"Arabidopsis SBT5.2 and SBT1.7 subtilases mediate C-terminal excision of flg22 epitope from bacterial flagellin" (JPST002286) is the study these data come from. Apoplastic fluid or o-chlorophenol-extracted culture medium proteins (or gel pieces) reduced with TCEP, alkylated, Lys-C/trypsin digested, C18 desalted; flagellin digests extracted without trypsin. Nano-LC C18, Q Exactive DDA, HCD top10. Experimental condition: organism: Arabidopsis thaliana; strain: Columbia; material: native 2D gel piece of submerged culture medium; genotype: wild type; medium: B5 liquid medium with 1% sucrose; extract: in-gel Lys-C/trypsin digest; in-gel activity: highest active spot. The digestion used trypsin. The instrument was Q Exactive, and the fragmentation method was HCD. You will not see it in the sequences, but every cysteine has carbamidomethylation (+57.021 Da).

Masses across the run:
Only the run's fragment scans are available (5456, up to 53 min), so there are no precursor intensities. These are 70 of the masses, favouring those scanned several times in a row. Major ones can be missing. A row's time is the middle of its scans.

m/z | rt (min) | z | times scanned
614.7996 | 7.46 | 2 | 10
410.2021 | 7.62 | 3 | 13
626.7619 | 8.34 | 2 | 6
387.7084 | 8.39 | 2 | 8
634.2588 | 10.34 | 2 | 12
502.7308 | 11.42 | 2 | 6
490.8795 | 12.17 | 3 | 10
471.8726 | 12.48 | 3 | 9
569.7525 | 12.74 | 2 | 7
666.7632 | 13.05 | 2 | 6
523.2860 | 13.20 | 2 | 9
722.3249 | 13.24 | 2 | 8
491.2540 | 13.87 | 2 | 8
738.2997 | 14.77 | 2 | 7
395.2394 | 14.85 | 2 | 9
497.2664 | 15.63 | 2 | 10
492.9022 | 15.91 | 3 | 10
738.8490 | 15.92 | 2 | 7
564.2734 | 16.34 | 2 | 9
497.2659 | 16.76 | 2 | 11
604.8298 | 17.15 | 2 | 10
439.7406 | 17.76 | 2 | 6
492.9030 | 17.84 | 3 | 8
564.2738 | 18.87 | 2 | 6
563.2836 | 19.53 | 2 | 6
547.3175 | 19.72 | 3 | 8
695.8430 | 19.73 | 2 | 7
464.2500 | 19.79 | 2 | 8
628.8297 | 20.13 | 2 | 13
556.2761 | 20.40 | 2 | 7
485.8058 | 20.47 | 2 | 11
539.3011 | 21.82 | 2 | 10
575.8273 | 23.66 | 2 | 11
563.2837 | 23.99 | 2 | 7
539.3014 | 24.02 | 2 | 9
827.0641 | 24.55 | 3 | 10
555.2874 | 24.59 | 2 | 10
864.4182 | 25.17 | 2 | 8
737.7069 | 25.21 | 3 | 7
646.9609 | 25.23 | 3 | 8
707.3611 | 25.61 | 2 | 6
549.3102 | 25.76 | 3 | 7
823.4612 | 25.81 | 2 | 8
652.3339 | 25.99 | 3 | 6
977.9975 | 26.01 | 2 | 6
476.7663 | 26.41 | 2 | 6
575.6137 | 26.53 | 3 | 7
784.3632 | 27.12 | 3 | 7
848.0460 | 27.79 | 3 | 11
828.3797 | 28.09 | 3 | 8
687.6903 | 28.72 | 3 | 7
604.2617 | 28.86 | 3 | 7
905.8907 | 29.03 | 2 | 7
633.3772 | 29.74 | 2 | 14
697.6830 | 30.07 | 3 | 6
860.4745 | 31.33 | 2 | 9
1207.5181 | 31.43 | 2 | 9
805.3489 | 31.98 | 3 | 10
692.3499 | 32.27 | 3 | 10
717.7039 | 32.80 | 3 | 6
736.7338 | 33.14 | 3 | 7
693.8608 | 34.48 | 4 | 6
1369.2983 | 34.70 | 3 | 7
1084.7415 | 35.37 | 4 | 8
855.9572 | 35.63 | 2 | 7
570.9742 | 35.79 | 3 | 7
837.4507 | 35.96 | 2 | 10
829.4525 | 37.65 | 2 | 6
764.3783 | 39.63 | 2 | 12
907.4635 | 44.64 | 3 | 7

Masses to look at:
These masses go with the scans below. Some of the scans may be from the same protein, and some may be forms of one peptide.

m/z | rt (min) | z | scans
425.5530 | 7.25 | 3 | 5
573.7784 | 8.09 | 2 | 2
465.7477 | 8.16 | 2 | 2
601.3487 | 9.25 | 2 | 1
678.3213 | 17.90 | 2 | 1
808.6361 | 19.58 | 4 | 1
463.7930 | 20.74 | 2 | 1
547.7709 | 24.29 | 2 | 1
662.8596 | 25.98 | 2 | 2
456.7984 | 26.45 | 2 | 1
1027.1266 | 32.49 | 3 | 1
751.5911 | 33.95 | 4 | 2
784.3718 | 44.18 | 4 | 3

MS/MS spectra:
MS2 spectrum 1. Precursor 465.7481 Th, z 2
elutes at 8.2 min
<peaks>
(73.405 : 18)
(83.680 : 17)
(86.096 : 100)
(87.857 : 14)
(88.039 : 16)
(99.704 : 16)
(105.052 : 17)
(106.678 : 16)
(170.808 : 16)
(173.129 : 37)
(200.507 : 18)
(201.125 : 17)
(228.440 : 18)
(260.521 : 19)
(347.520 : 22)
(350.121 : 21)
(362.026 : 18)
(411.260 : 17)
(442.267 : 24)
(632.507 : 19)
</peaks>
ID: LSSSNPTPK
Reliability: probable, 90%
From: KDEL-tailed cysteine endopeptidase CEP2 (CEP2, Q9STL4, Arabidopsis thaliana)
Explained peaks: 86.096 is L/I immonium | 173.129 is a_2 | 201.125 is b_2 | 442.267 is y_4

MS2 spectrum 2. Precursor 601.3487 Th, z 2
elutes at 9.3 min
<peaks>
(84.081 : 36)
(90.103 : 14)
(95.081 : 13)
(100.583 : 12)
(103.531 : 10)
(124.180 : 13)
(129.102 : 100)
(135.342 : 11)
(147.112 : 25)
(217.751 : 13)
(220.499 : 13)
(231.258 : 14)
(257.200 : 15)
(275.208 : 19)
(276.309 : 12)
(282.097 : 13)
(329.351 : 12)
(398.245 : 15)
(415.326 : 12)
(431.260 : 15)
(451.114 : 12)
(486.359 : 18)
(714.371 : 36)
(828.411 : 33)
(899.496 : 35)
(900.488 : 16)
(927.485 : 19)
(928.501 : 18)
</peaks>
ID: none found

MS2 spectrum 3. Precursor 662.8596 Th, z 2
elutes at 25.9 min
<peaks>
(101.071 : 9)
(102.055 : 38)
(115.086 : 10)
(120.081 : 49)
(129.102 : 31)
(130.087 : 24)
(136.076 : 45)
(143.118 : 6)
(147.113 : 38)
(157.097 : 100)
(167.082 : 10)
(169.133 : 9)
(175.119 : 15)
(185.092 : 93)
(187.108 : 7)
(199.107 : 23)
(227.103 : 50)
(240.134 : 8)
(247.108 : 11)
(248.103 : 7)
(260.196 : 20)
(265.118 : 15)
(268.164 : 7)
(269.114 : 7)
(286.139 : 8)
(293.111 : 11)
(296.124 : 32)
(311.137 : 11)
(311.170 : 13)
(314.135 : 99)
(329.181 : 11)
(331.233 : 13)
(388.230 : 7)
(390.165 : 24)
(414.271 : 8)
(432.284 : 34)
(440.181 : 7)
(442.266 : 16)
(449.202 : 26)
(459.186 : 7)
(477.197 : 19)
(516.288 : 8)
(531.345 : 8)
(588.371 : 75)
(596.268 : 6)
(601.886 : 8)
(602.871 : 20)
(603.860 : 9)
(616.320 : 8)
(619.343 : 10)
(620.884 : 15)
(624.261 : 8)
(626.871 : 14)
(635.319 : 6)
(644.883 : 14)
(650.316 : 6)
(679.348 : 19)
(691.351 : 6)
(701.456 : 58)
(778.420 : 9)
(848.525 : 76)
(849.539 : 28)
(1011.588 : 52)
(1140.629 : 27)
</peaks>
ID: SPEYFIGVTAIK
Reliability: confident, 99%
From: hypothetical protein (AT9943_LOCUS201, A0A7G2DQB0, Arabidopsis thaliana)
Explained peaks: 102.055 is E immonium | 120.081 is F immonium | 129.102 is y_1-H2O | 130.087 is y_1-NH3 | 136.076 is Y immonium | 147.113 is y_1 | 157.097 is a_2 | 167.082 is b_2-H2O | 185.092 is b_2 | 199.107 is internal PE-CO | 227.103 is internal PE | 260.196 is y_2 | 265.118 is internal EY-CO | 286.139 is a_3 | 293.111 is internal EY | 296.124 is b_3-H2O | 311.137 is internal YF | 314.135 is b_3 | 329.181 is internal GVTA | 331.233 is y_3 | 390.165 is internal PEY | 414.271 is y_4-H2O | 432.284 is y_4 | 440.181 is internal EYF | 449.202 is a_4 | 459.186 is b_4-H2O | 477.197 is b_4 | 531.345 is y_5 | 588.371 is y_6 | 596.268 is a_5 | 619.343 is y_11^2+ | 624.261 is b_5 | 650.316 is internal PEYFI | 701.456 is y_7 | 848.525 is y_8 | 1011.588 is y_9 | 1140.629 is y_10

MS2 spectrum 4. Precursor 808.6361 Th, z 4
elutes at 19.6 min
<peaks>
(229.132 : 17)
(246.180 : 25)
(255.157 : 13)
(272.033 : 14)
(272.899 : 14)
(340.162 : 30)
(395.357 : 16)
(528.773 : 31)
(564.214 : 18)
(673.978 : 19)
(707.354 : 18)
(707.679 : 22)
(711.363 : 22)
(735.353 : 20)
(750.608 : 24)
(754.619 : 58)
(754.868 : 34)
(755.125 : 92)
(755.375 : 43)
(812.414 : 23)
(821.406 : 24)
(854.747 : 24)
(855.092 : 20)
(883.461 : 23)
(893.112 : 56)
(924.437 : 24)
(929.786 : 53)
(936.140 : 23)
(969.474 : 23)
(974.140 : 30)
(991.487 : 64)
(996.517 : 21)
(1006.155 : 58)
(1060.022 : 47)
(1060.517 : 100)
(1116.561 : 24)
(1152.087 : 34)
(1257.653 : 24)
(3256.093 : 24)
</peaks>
ID: TDPNQNTGTAIHGCTIRPADDLATSNYTVK
Reliability: probable, 90%
From: Probable pectinesterase/pectinesterase inhibitor 20 (PME20, O22256, Arabidopsis thaliana)
Explained peaks: 246.180 is y_2 | 340.162 is internal PNQ | 711.363 is y_6 | 754.619 is y_28^4+ | 754.868 is y_28^4+ M+1 | 755.125 is y_28^4+ M+2 | 755.375 is y_28^4+ M+3 | 812.414 is y_7 | 854.747 is y_24^3+ | 883.461 is y_8 | 991.487 is y_18^2+ | 996.517 is y_9 | 1060.022 is y_19^2+ | 1060.517 is y_19^2+ M+1 | 1116.561 is y_20^2+ | 1152.087 is y_21^2+

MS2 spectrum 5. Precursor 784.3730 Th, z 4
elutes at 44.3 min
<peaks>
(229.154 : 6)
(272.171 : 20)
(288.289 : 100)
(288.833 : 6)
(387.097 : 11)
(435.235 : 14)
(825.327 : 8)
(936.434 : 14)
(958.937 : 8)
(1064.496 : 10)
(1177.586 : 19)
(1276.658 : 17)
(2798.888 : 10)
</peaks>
ID: ECDVYGTVDFIFGNAAVVLQNCNLYPR
Reliability: possible, 60%
From: Probable pectinesterase/pectinesterase inhibitor 20 (PME20, O22256, Arabidopsis thaliana), if the peptide is right
Explained peaks: 272.171 is y_2 | 387.097 is b_3-H2O | 435.235 is y_3 | 936.434 is y_7 | 1064.496 is y_8 | 1177.586 is y_9 | 1276.658 is y_10

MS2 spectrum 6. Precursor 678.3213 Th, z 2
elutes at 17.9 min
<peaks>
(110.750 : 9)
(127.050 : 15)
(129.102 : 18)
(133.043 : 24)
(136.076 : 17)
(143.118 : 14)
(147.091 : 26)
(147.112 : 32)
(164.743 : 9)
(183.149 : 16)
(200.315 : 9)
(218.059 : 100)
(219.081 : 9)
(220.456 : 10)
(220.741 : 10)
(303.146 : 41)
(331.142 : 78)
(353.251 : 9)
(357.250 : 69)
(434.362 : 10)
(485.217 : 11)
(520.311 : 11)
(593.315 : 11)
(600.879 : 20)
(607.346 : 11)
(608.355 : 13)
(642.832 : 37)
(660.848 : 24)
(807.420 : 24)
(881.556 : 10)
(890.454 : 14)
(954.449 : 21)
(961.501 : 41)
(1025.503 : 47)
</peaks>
ID: CGIAM(ox)EASYPIK
Reliability: probable, 95%
From: KDEL-tailed cysteine endopeptidase CEP2 (CEP2, Q9STL4, Arabidopsis thaliana) (or a close relative)
Explained peaks: 129.102 is y_1-H2O | 133.043 is a_1 | 136.076 is Y immonium | 147.112 is y_1 | 218.059 is b_2 | 219.081 is internal AM(ox) | 303.146 is a_3 | 331.142 is b_3 | 357.250 is y_3 | 485.217 is b_5-CH4SO | 520.311 is y_4 | 607.346 is y_5 | 807.420 is y_7 | 890.454 is y_8-CH4SO | 954.449 is y_8 | 961.501 is y_9-CH4SO | 1025.503 is y_9

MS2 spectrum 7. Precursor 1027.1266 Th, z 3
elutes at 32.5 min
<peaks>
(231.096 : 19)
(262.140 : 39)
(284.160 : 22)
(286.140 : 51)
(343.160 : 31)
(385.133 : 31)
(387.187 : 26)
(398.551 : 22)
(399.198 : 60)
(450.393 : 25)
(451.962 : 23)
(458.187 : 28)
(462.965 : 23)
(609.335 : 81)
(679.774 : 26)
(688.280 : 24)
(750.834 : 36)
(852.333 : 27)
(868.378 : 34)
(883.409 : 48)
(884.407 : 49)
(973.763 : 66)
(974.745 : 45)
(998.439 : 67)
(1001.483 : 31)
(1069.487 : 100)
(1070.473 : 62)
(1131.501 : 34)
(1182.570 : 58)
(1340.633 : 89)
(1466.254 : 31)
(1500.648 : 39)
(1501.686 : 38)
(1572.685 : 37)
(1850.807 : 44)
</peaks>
ID: DGIGDTELQTSIDYACGTLADCNPIHDK
Reliability: probable, 90%
From: F16A14.5 (Q9LMH3, Arabidopsis thaliana)
Explained peaks: 231.096 is internal TE | 262.140 is y_2 | 286.140 is b_3 | 343.160 is b_4 | 387.187 is internal IGDT | 399.198 is y_3 | 458.187 is b_5 | 609.335 is y_5 | 688.280 is b_7 | 750.834 is y_13^2+ | 883.409 is y_7 | 884.407 is y_7 M+1 | 998.439 is y_8 | 1069.487 is y_9 | 1131.501 is y_20-NH3^2+ | 1182.570 is y_10 | 1340.633 is y_12 | 1500.648 is y_13

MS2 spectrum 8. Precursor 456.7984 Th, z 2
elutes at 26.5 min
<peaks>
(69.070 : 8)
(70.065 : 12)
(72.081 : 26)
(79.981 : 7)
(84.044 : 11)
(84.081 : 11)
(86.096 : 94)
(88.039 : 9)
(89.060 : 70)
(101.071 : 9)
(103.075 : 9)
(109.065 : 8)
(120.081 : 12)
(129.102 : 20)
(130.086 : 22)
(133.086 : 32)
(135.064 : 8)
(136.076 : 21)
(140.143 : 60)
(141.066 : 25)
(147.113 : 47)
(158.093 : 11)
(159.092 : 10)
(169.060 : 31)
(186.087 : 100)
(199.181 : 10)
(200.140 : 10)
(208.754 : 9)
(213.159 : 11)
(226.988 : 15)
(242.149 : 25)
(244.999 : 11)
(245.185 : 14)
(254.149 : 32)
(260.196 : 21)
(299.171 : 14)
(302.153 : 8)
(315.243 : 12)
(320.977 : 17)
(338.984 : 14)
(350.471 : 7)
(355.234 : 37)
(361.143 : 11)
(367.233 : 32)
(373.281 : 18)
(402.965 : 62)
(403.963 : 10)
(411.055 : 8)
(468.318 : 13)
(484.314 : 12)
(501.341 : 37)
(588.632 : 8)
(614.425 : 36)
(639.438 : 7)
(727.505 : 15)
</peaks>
ID: ANLLQILK
Reliability: confident, 99%
From: F7A19.32 protein (At1g14220, Q9XI64, Arabidopsis thaliana)
Explained peaks: 84.044 is Q-NH3 immonium | 84.081 is K-NH3 immonium | 86.096 is L/I immonium | 101.071 is Q immonium | 129.102 is y_1-H2O | 130.086 is y_1-NH3 | 147.113 is y_1 | 158.093 is a_2 | 169.060 is b_2-NH3 | 186.087 is b_2 | 260.196 is y_2 | 299.171 is b_3 | 355.234 is internal LLQ | 373.281 is y_3 | 468.318 is internal LLQI | 484.314 is y_4-NH3 | 501.341 is y_4 | 614.425 is y_5 | 727.505 is y_6

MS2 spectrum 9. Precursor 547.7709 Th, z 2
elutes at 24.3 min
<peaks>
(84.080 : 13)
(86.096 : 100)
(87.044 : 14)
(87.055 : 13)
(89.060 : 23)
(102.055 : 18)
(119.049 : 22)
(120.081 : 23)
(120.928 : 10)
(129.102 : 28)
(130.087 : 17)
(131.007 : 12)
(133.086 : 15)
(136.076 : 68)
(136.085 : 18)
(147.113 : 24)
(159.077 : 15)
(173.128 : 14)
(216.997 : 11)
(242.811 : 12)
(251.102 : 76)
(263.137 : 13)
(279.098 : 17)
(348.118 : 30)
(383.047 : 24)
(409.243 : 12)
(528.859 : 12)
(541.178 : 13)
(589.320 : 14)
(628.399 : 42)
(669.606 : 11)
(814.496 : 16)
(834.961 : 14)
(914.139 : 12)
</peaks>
ID: unknown

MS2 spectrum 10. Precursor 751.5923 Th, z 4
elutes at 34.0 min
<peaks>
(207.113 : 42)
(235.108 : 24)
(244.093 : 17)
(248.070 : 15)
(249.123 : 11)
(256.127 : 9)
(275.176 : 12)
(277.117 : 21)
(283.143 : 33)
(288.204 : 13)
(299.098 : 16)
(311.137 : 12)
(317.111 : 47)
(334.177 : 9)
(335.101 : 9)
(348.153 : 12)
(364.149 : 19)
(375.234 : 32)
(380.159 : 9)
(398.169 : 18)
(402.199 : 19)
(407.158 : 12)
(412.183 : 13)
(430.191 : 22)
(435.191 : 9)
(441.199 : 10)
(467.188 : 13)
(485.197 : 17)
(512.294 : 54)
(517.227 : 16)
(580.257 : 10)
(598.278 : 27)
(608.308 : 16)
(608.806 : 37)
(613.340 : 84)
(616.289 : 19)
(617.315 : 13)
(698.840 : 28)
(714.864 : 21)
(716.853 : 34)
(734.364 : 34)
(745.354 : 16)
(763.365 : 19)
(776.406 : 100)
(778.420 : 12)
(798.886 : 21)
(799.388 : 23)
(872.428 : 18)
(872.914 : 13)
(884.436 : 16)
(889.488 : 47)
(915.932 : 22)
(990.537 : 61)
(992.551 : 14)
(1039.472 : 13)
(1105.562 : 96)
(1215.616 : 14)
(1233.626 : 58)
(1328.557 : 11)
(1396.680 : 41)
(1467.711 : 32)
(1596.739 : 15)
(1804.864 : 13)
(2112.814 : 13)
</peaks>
ID: SGGDLSVFYSCSFEAYQDTLYTHSLR
Reliability: confident, 99%
From: Probable pectinesterase/pectinesterase inhibitor 20 (PME20, O22256, Arabidopsis thaliana)
Explained peaks: 207.113 is internal SF-CO | 235.108 is internal SF | 244.093 is internal QD | 248.070 is internal SC | 249.123 is internal FE-CO | 277.117 is internal FE | 283.143 is internal FY-CO | 288.204 is y_2 | 299.098 is b_4-H2O | 311.137 is internal FY | 317.111 is b_4 | 334.177 is internal SVF | 335.101 is internal SCS | 348.153 is internal FEA | 364.149 is internal SFE | 375.234 is y_3 | 380.159 is internal FYS-H2O | 398.169 is internal FYS | 402.199 is a_5 | 407.158 is internal YQD | 412.183 is b_5-H2O | 430.191 is b_5 | 512.294 is y_4 | 517.227 is b_6 | 598.278 is b_7-H2O | 608.308 is y_10-H2O^2+ | 608.806 is y_10-NH3^2+ | 613.340 is y_5 | 616.289 is b_7 | 617.315 is y_10^2+ | 698.840 is y_11^2+ | 734.364 is y_12^2+ | 745.354 is b_8-H2O | 763.365 is b_8 | 776.406 is y_6 | 798.886 is y_13^2+ | 799.388 is y_13^2+ M+1 | 872.428 is y_14^2+ | 889.488 is y_7 | 915.932 is y_15^2+ | 990.537 is y_8 | 1039.472 is y_17^2+ | 1105.562 is y_9 | 1215.616 is y_10-H2O | 1233.626 is y_10 | 1396.680 is y_11 | 1467.711 is y_12 | 1596.739 is y_13

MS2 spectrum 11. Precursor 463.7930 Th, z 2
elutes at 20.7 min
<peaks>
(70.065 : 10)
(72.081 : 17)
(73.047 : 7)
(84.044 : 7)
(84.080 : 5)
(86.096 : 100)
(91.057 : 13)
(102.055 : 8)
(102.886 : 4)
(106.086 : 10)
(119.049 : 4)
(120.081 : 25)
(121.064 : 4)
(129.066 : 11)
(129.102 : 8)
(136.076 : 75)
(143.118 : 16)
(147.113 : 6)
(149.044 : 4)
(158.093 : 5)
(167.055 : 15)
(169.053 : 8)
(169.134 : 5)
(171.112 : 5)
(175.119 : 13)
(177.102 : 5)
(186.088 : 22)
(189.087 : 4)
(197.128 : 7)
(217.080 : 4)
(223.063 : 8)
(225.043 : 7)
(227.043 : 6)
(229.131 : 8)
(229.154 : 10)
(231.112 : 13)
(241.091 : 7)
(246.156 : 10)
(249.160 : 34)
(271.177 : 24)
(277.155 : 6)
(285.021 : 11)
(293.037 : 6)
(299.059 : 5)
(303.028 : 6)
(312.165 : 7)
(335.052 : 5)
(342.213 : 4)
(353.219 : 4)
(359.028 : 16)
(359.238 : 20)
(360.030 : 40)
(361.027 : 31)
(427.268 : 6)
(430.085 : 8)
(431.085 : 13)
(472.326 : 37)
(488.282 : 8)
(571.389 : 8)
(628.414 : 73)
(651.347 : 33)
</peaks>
ID: AGGLGVIIAR
Reliability: confident, 99%
From: Subtilisin-like protease SBT3.5 (SBT3.5, Q9MAP7, Arabidopsis thaliana) (or a close relative)
Explained peaks: 72.081 is V immonium | 86.096 is L/I immonium | 129.066 is b_2 | 158.093 is a_3 | 175.119 is y_1 | 186.088 is b_3 | 229.131 is y_2-NH3 | 246.156 is y_2 | 342.213 is y_3-NH3 | 359.238 is y_3 | 472.326 is y_4 | 571.389 is y_5 | 628.414 is y_6

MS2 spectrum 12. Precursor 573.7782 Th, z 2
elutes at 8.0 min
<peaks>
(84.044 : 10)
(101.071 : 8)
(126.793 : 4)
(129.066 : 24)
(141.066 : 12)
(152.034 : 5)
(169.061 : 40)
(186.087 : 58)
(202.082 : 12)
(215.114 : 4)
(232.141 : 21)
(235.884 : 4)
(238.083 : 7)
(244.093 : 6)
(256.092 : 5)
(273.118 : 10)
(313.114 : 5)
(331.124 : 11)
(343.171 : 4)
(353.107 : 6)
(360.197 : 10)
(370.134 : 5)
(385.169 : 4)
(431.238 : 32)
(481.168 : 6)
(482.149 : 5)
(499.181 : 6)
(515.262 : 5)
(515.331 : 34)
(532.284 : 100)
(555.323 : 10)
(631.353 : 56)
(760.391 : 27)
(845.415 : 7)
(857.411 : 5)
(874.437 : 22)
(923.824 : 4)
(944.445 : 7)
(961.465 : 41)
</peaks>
ID: GQSNEVTAQGR
Reliability: confident, 99%
From: Probable pectinesterase/pectinesterase inhibitor 20 (PME20, O22256, Arabidopsis thaliana)
Explained peaks: 84.044 is E-H2O immonium | 101.071 is Q immonium | 169.061 is b_2-NH3 | 186.087 is b_2 | 202.082 is internal SN | 215.114 is y_2-NH3 | 232.141 is y_2 | 244.093 is internal NE | 256.092 is b_3-NH3 | 273.118 is b_3 | 313.114 is internal SNE-H2O | 331.124 is internal SNE | 343.171 is y_3-NH3 | 360.197 is y_3 | 370.134 is b_4-NH3 | 431.238 is y_4 | 499.181 is b_5-NH3 | 515.262 is y_5-NH3 | 532.284 is y_5 | 631.353 is y_6 | 760.391 is y_7 | 857.411 is y_8-NH3 | 874.437 is y_8 | 944.445 is y_9-NH3 | 961.465 is y_9

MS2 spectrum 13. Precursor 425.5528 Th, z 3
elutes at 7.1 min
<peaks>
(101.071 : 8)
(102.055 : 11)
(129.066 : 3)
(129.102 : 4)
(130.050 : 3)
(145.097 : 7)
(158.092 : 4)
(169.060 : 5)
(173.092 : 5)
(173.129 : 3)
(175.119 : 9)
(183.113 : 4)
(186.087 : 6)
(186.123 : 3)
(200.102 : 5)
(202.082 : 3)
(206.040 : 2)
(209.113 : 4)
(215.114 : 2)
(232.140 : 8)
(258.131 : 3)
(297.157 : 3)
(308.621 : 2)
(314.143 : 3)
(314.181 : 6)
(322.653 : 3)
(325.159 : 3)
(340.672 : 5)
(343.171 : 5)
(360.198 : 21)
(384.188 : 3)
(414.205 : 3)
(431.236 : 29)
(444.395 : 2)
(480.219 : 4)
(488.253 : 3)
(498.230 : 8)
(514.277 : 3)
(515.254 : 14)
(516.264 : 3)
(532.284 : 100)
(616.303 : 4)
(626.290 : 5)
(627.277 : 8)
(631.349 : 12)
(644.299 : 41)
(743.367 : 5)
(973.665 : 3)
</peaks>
Against scan 12, this peptide measures about 128.09 Da heavier. The peaks in common include scan 12's y_2, y_3, y_4, y_5 and y_6. Moved by the same mass: that scan's b_2 to 314.181 (b_3 here).
ID: KGQSNEVTAQGR
Reliability: confident, 99%
From: Probable pectinesterase/pectinesterase inhibitor 20 (PME20, O22256, Arabidopsis thaliana)
Explained peaks: 101.071 is Q immonium | 102.055 is E immonium | 145.097 is internal TA-CO | 158.092 is y_1-NH3 | 173.092 is internal TA | 175.119 is y_1 | 186.087 is internal GQ | 186.123 is b_2 | 200.102 is internal AQ | 202.082 is internal SN | 215.114 is y_2-NH3 | 232.140 is y_2 | 258.131 is b_5^2+ | 297.157 is b_3-NH3 | 314.143 is b_6-NH3^2+ | 314.181 is b_3 | 322.653 is b_6^2+ | 343.171 is y_3-NH3 | 360.198 is y_3 | 384.188 is b_4-NH3 | 414.205 is y_4-NH3 | 431.236 is y_4 | 498.230 is b_5-NH3 | 514.277 is y_5-H2O | 515.254 is b_5 | 532.284 is y_5 | 616.303 is a_6 | 626.290 is b_6-H2O | 627.277 is b_6-NH3 | 631.349 is y_6 | 644.299 is b_6 | 743.367 is b_7

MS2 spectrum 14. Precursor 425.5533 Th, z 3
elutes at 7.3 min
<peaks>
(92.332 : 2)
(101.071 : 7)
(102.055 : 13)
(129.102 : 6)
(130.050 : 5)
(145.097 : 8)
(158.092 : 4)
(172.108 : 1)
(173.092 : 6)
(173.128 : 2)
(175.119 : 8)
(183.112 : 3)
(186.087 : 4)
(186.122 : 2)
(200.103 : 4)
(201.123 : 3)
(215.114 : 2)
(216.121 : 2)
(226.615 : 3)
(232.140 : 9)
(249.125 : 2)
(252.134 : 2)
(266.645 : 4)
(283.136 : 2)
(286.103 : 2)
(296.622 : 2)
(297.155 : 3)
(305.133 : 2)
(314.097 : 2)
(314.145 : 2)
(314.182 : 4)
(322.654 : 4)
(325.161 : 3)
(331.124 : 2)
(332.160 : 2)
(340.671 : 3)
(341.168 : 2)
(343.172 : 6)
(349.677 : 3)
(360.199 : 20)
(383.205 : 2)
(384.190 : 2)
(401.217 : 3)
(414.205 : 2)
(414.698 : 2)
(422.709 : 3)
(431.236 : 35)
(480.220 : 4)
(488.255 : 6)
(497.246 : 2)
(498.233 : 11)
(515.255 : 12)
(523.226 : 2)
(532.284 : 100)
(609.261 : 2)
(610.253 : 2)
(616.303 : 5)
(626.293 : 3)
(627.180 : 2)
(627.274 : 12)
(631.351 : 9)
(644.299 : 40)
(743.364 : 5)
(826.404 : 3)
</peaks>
The same precursor as scan 13 and at about the same time. The peaks in common include that scan's b_6^2+, b_7, y_1, y_2, y_3, y_4, y_5 and y_6.
ID: KGQSNEVTAQGR
Reliability: confident, 99%
From: Probable pectinesterase/pectinesterase inhibitor 20 (PME20, O22256, Arabidopsis thaliana)
Explained peaks: 101.071 is Q immonium | 102.055 is E immonium | 145.097 is internal TA-CO | 158.092 is y_1-NH3 | 172.108 is internal AQ-CO | 173.092 is internal TA | 173.128 is internal VT-CO | 175.119 is y_1 | 183.112 is internal VT-H2O | 186.087 is internal GQ | 186.122 is b_2 | 200.103 is internal AQ | 201.123 is internal VT | 215.114 is y_2-NH3 | 216.121 is y_4^2+ | 232.140 is y_2 | 249.125 is b_5-H2O^2+ | 266.645 is y_5^2+ | 297.155 is b_3-NH3 | 314.182 is b_3 | 322.654 is b_6^2+ | 331.124 is internal SNE | 343.172 is y_3-NH3 | 360.199 is y_3 | 383.205 is b_4-H2O | 384.190 is b_4-NH3 | 401.217 is b_4 | 414.205 is y_4-NH3 | 422.709 is b_8^2+ | 431.236 is y_4 | 497.246 is b_5-H2O | 498.233 is b_5-NH3 | 515.255 is b_5 | 532.284 is y_5 | 616.303 is a_6 | 626.293 is b_6-H2O | 627.274 is b_6-NH3 | 631.351 is y_6 | 644.299 is b_6 | 743.364 is b_7 | 826.404 is b_8-H2O

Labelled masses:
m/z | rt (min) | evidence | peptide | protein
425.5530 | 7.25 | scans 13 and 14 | KGQSNEVTAQGR | PME20
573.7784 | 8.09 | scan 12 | GQSNEVTAQGR | PME20
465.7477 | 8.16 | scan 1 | LSSSNPTPK | CEP2
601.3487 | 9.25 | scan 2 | not assigned | -
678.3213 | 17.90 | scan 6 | CGIAM(ox)EASYPIK | CEP2 (or a close relative)
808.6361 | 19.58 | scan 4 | TDPNQNTGTAIHGCTIRPADDLATSNYTVK | PME20
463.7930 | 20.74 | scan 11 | AGGLGVIIAR | SBT3.5 (or a close relative)
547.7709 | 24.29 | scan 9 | not assigned | -
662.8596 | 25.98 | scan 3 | SPEYFIGVTAIK | hypothetical protein (A0A7G2DQB0)
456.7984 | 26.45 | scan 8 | ANLLQILK | F7A19.32 protein (Q9XI64)
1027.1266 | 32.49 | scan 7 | DGIGDTELQTSIDYACGTLADCNPIHDK | F16A14.5 (Q9LMH3)
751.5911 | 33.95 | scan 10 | SGGDLSVFYSCSFEAYQDTLYTHSLR | PME20
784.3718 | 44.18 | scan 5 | ECDVYGTVDFIFGNAAVVLQNCNLYPR (uncertain) | PME20, if the peptide is right

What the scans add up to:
- Scans 1 and 6: 2 peptides of KDEL-tailed cysteine endopeptidase CEP2 (CEP2, Q9STL4, Arabidopsis thaliana). These scans cover residues 333-353 of its 361 residues. 1 of the peptides could also come from a close relative.
- Scans 4, 10, 12, 13 and 14: 4 peptides of Probable pectinesterase/pectinesterase inhibitor 20 (PME20, O22256, Arabidopsis thaliana). These scans cover residues 359-384 and 419-460 of its 560 residues. Scan 5 may belong here too.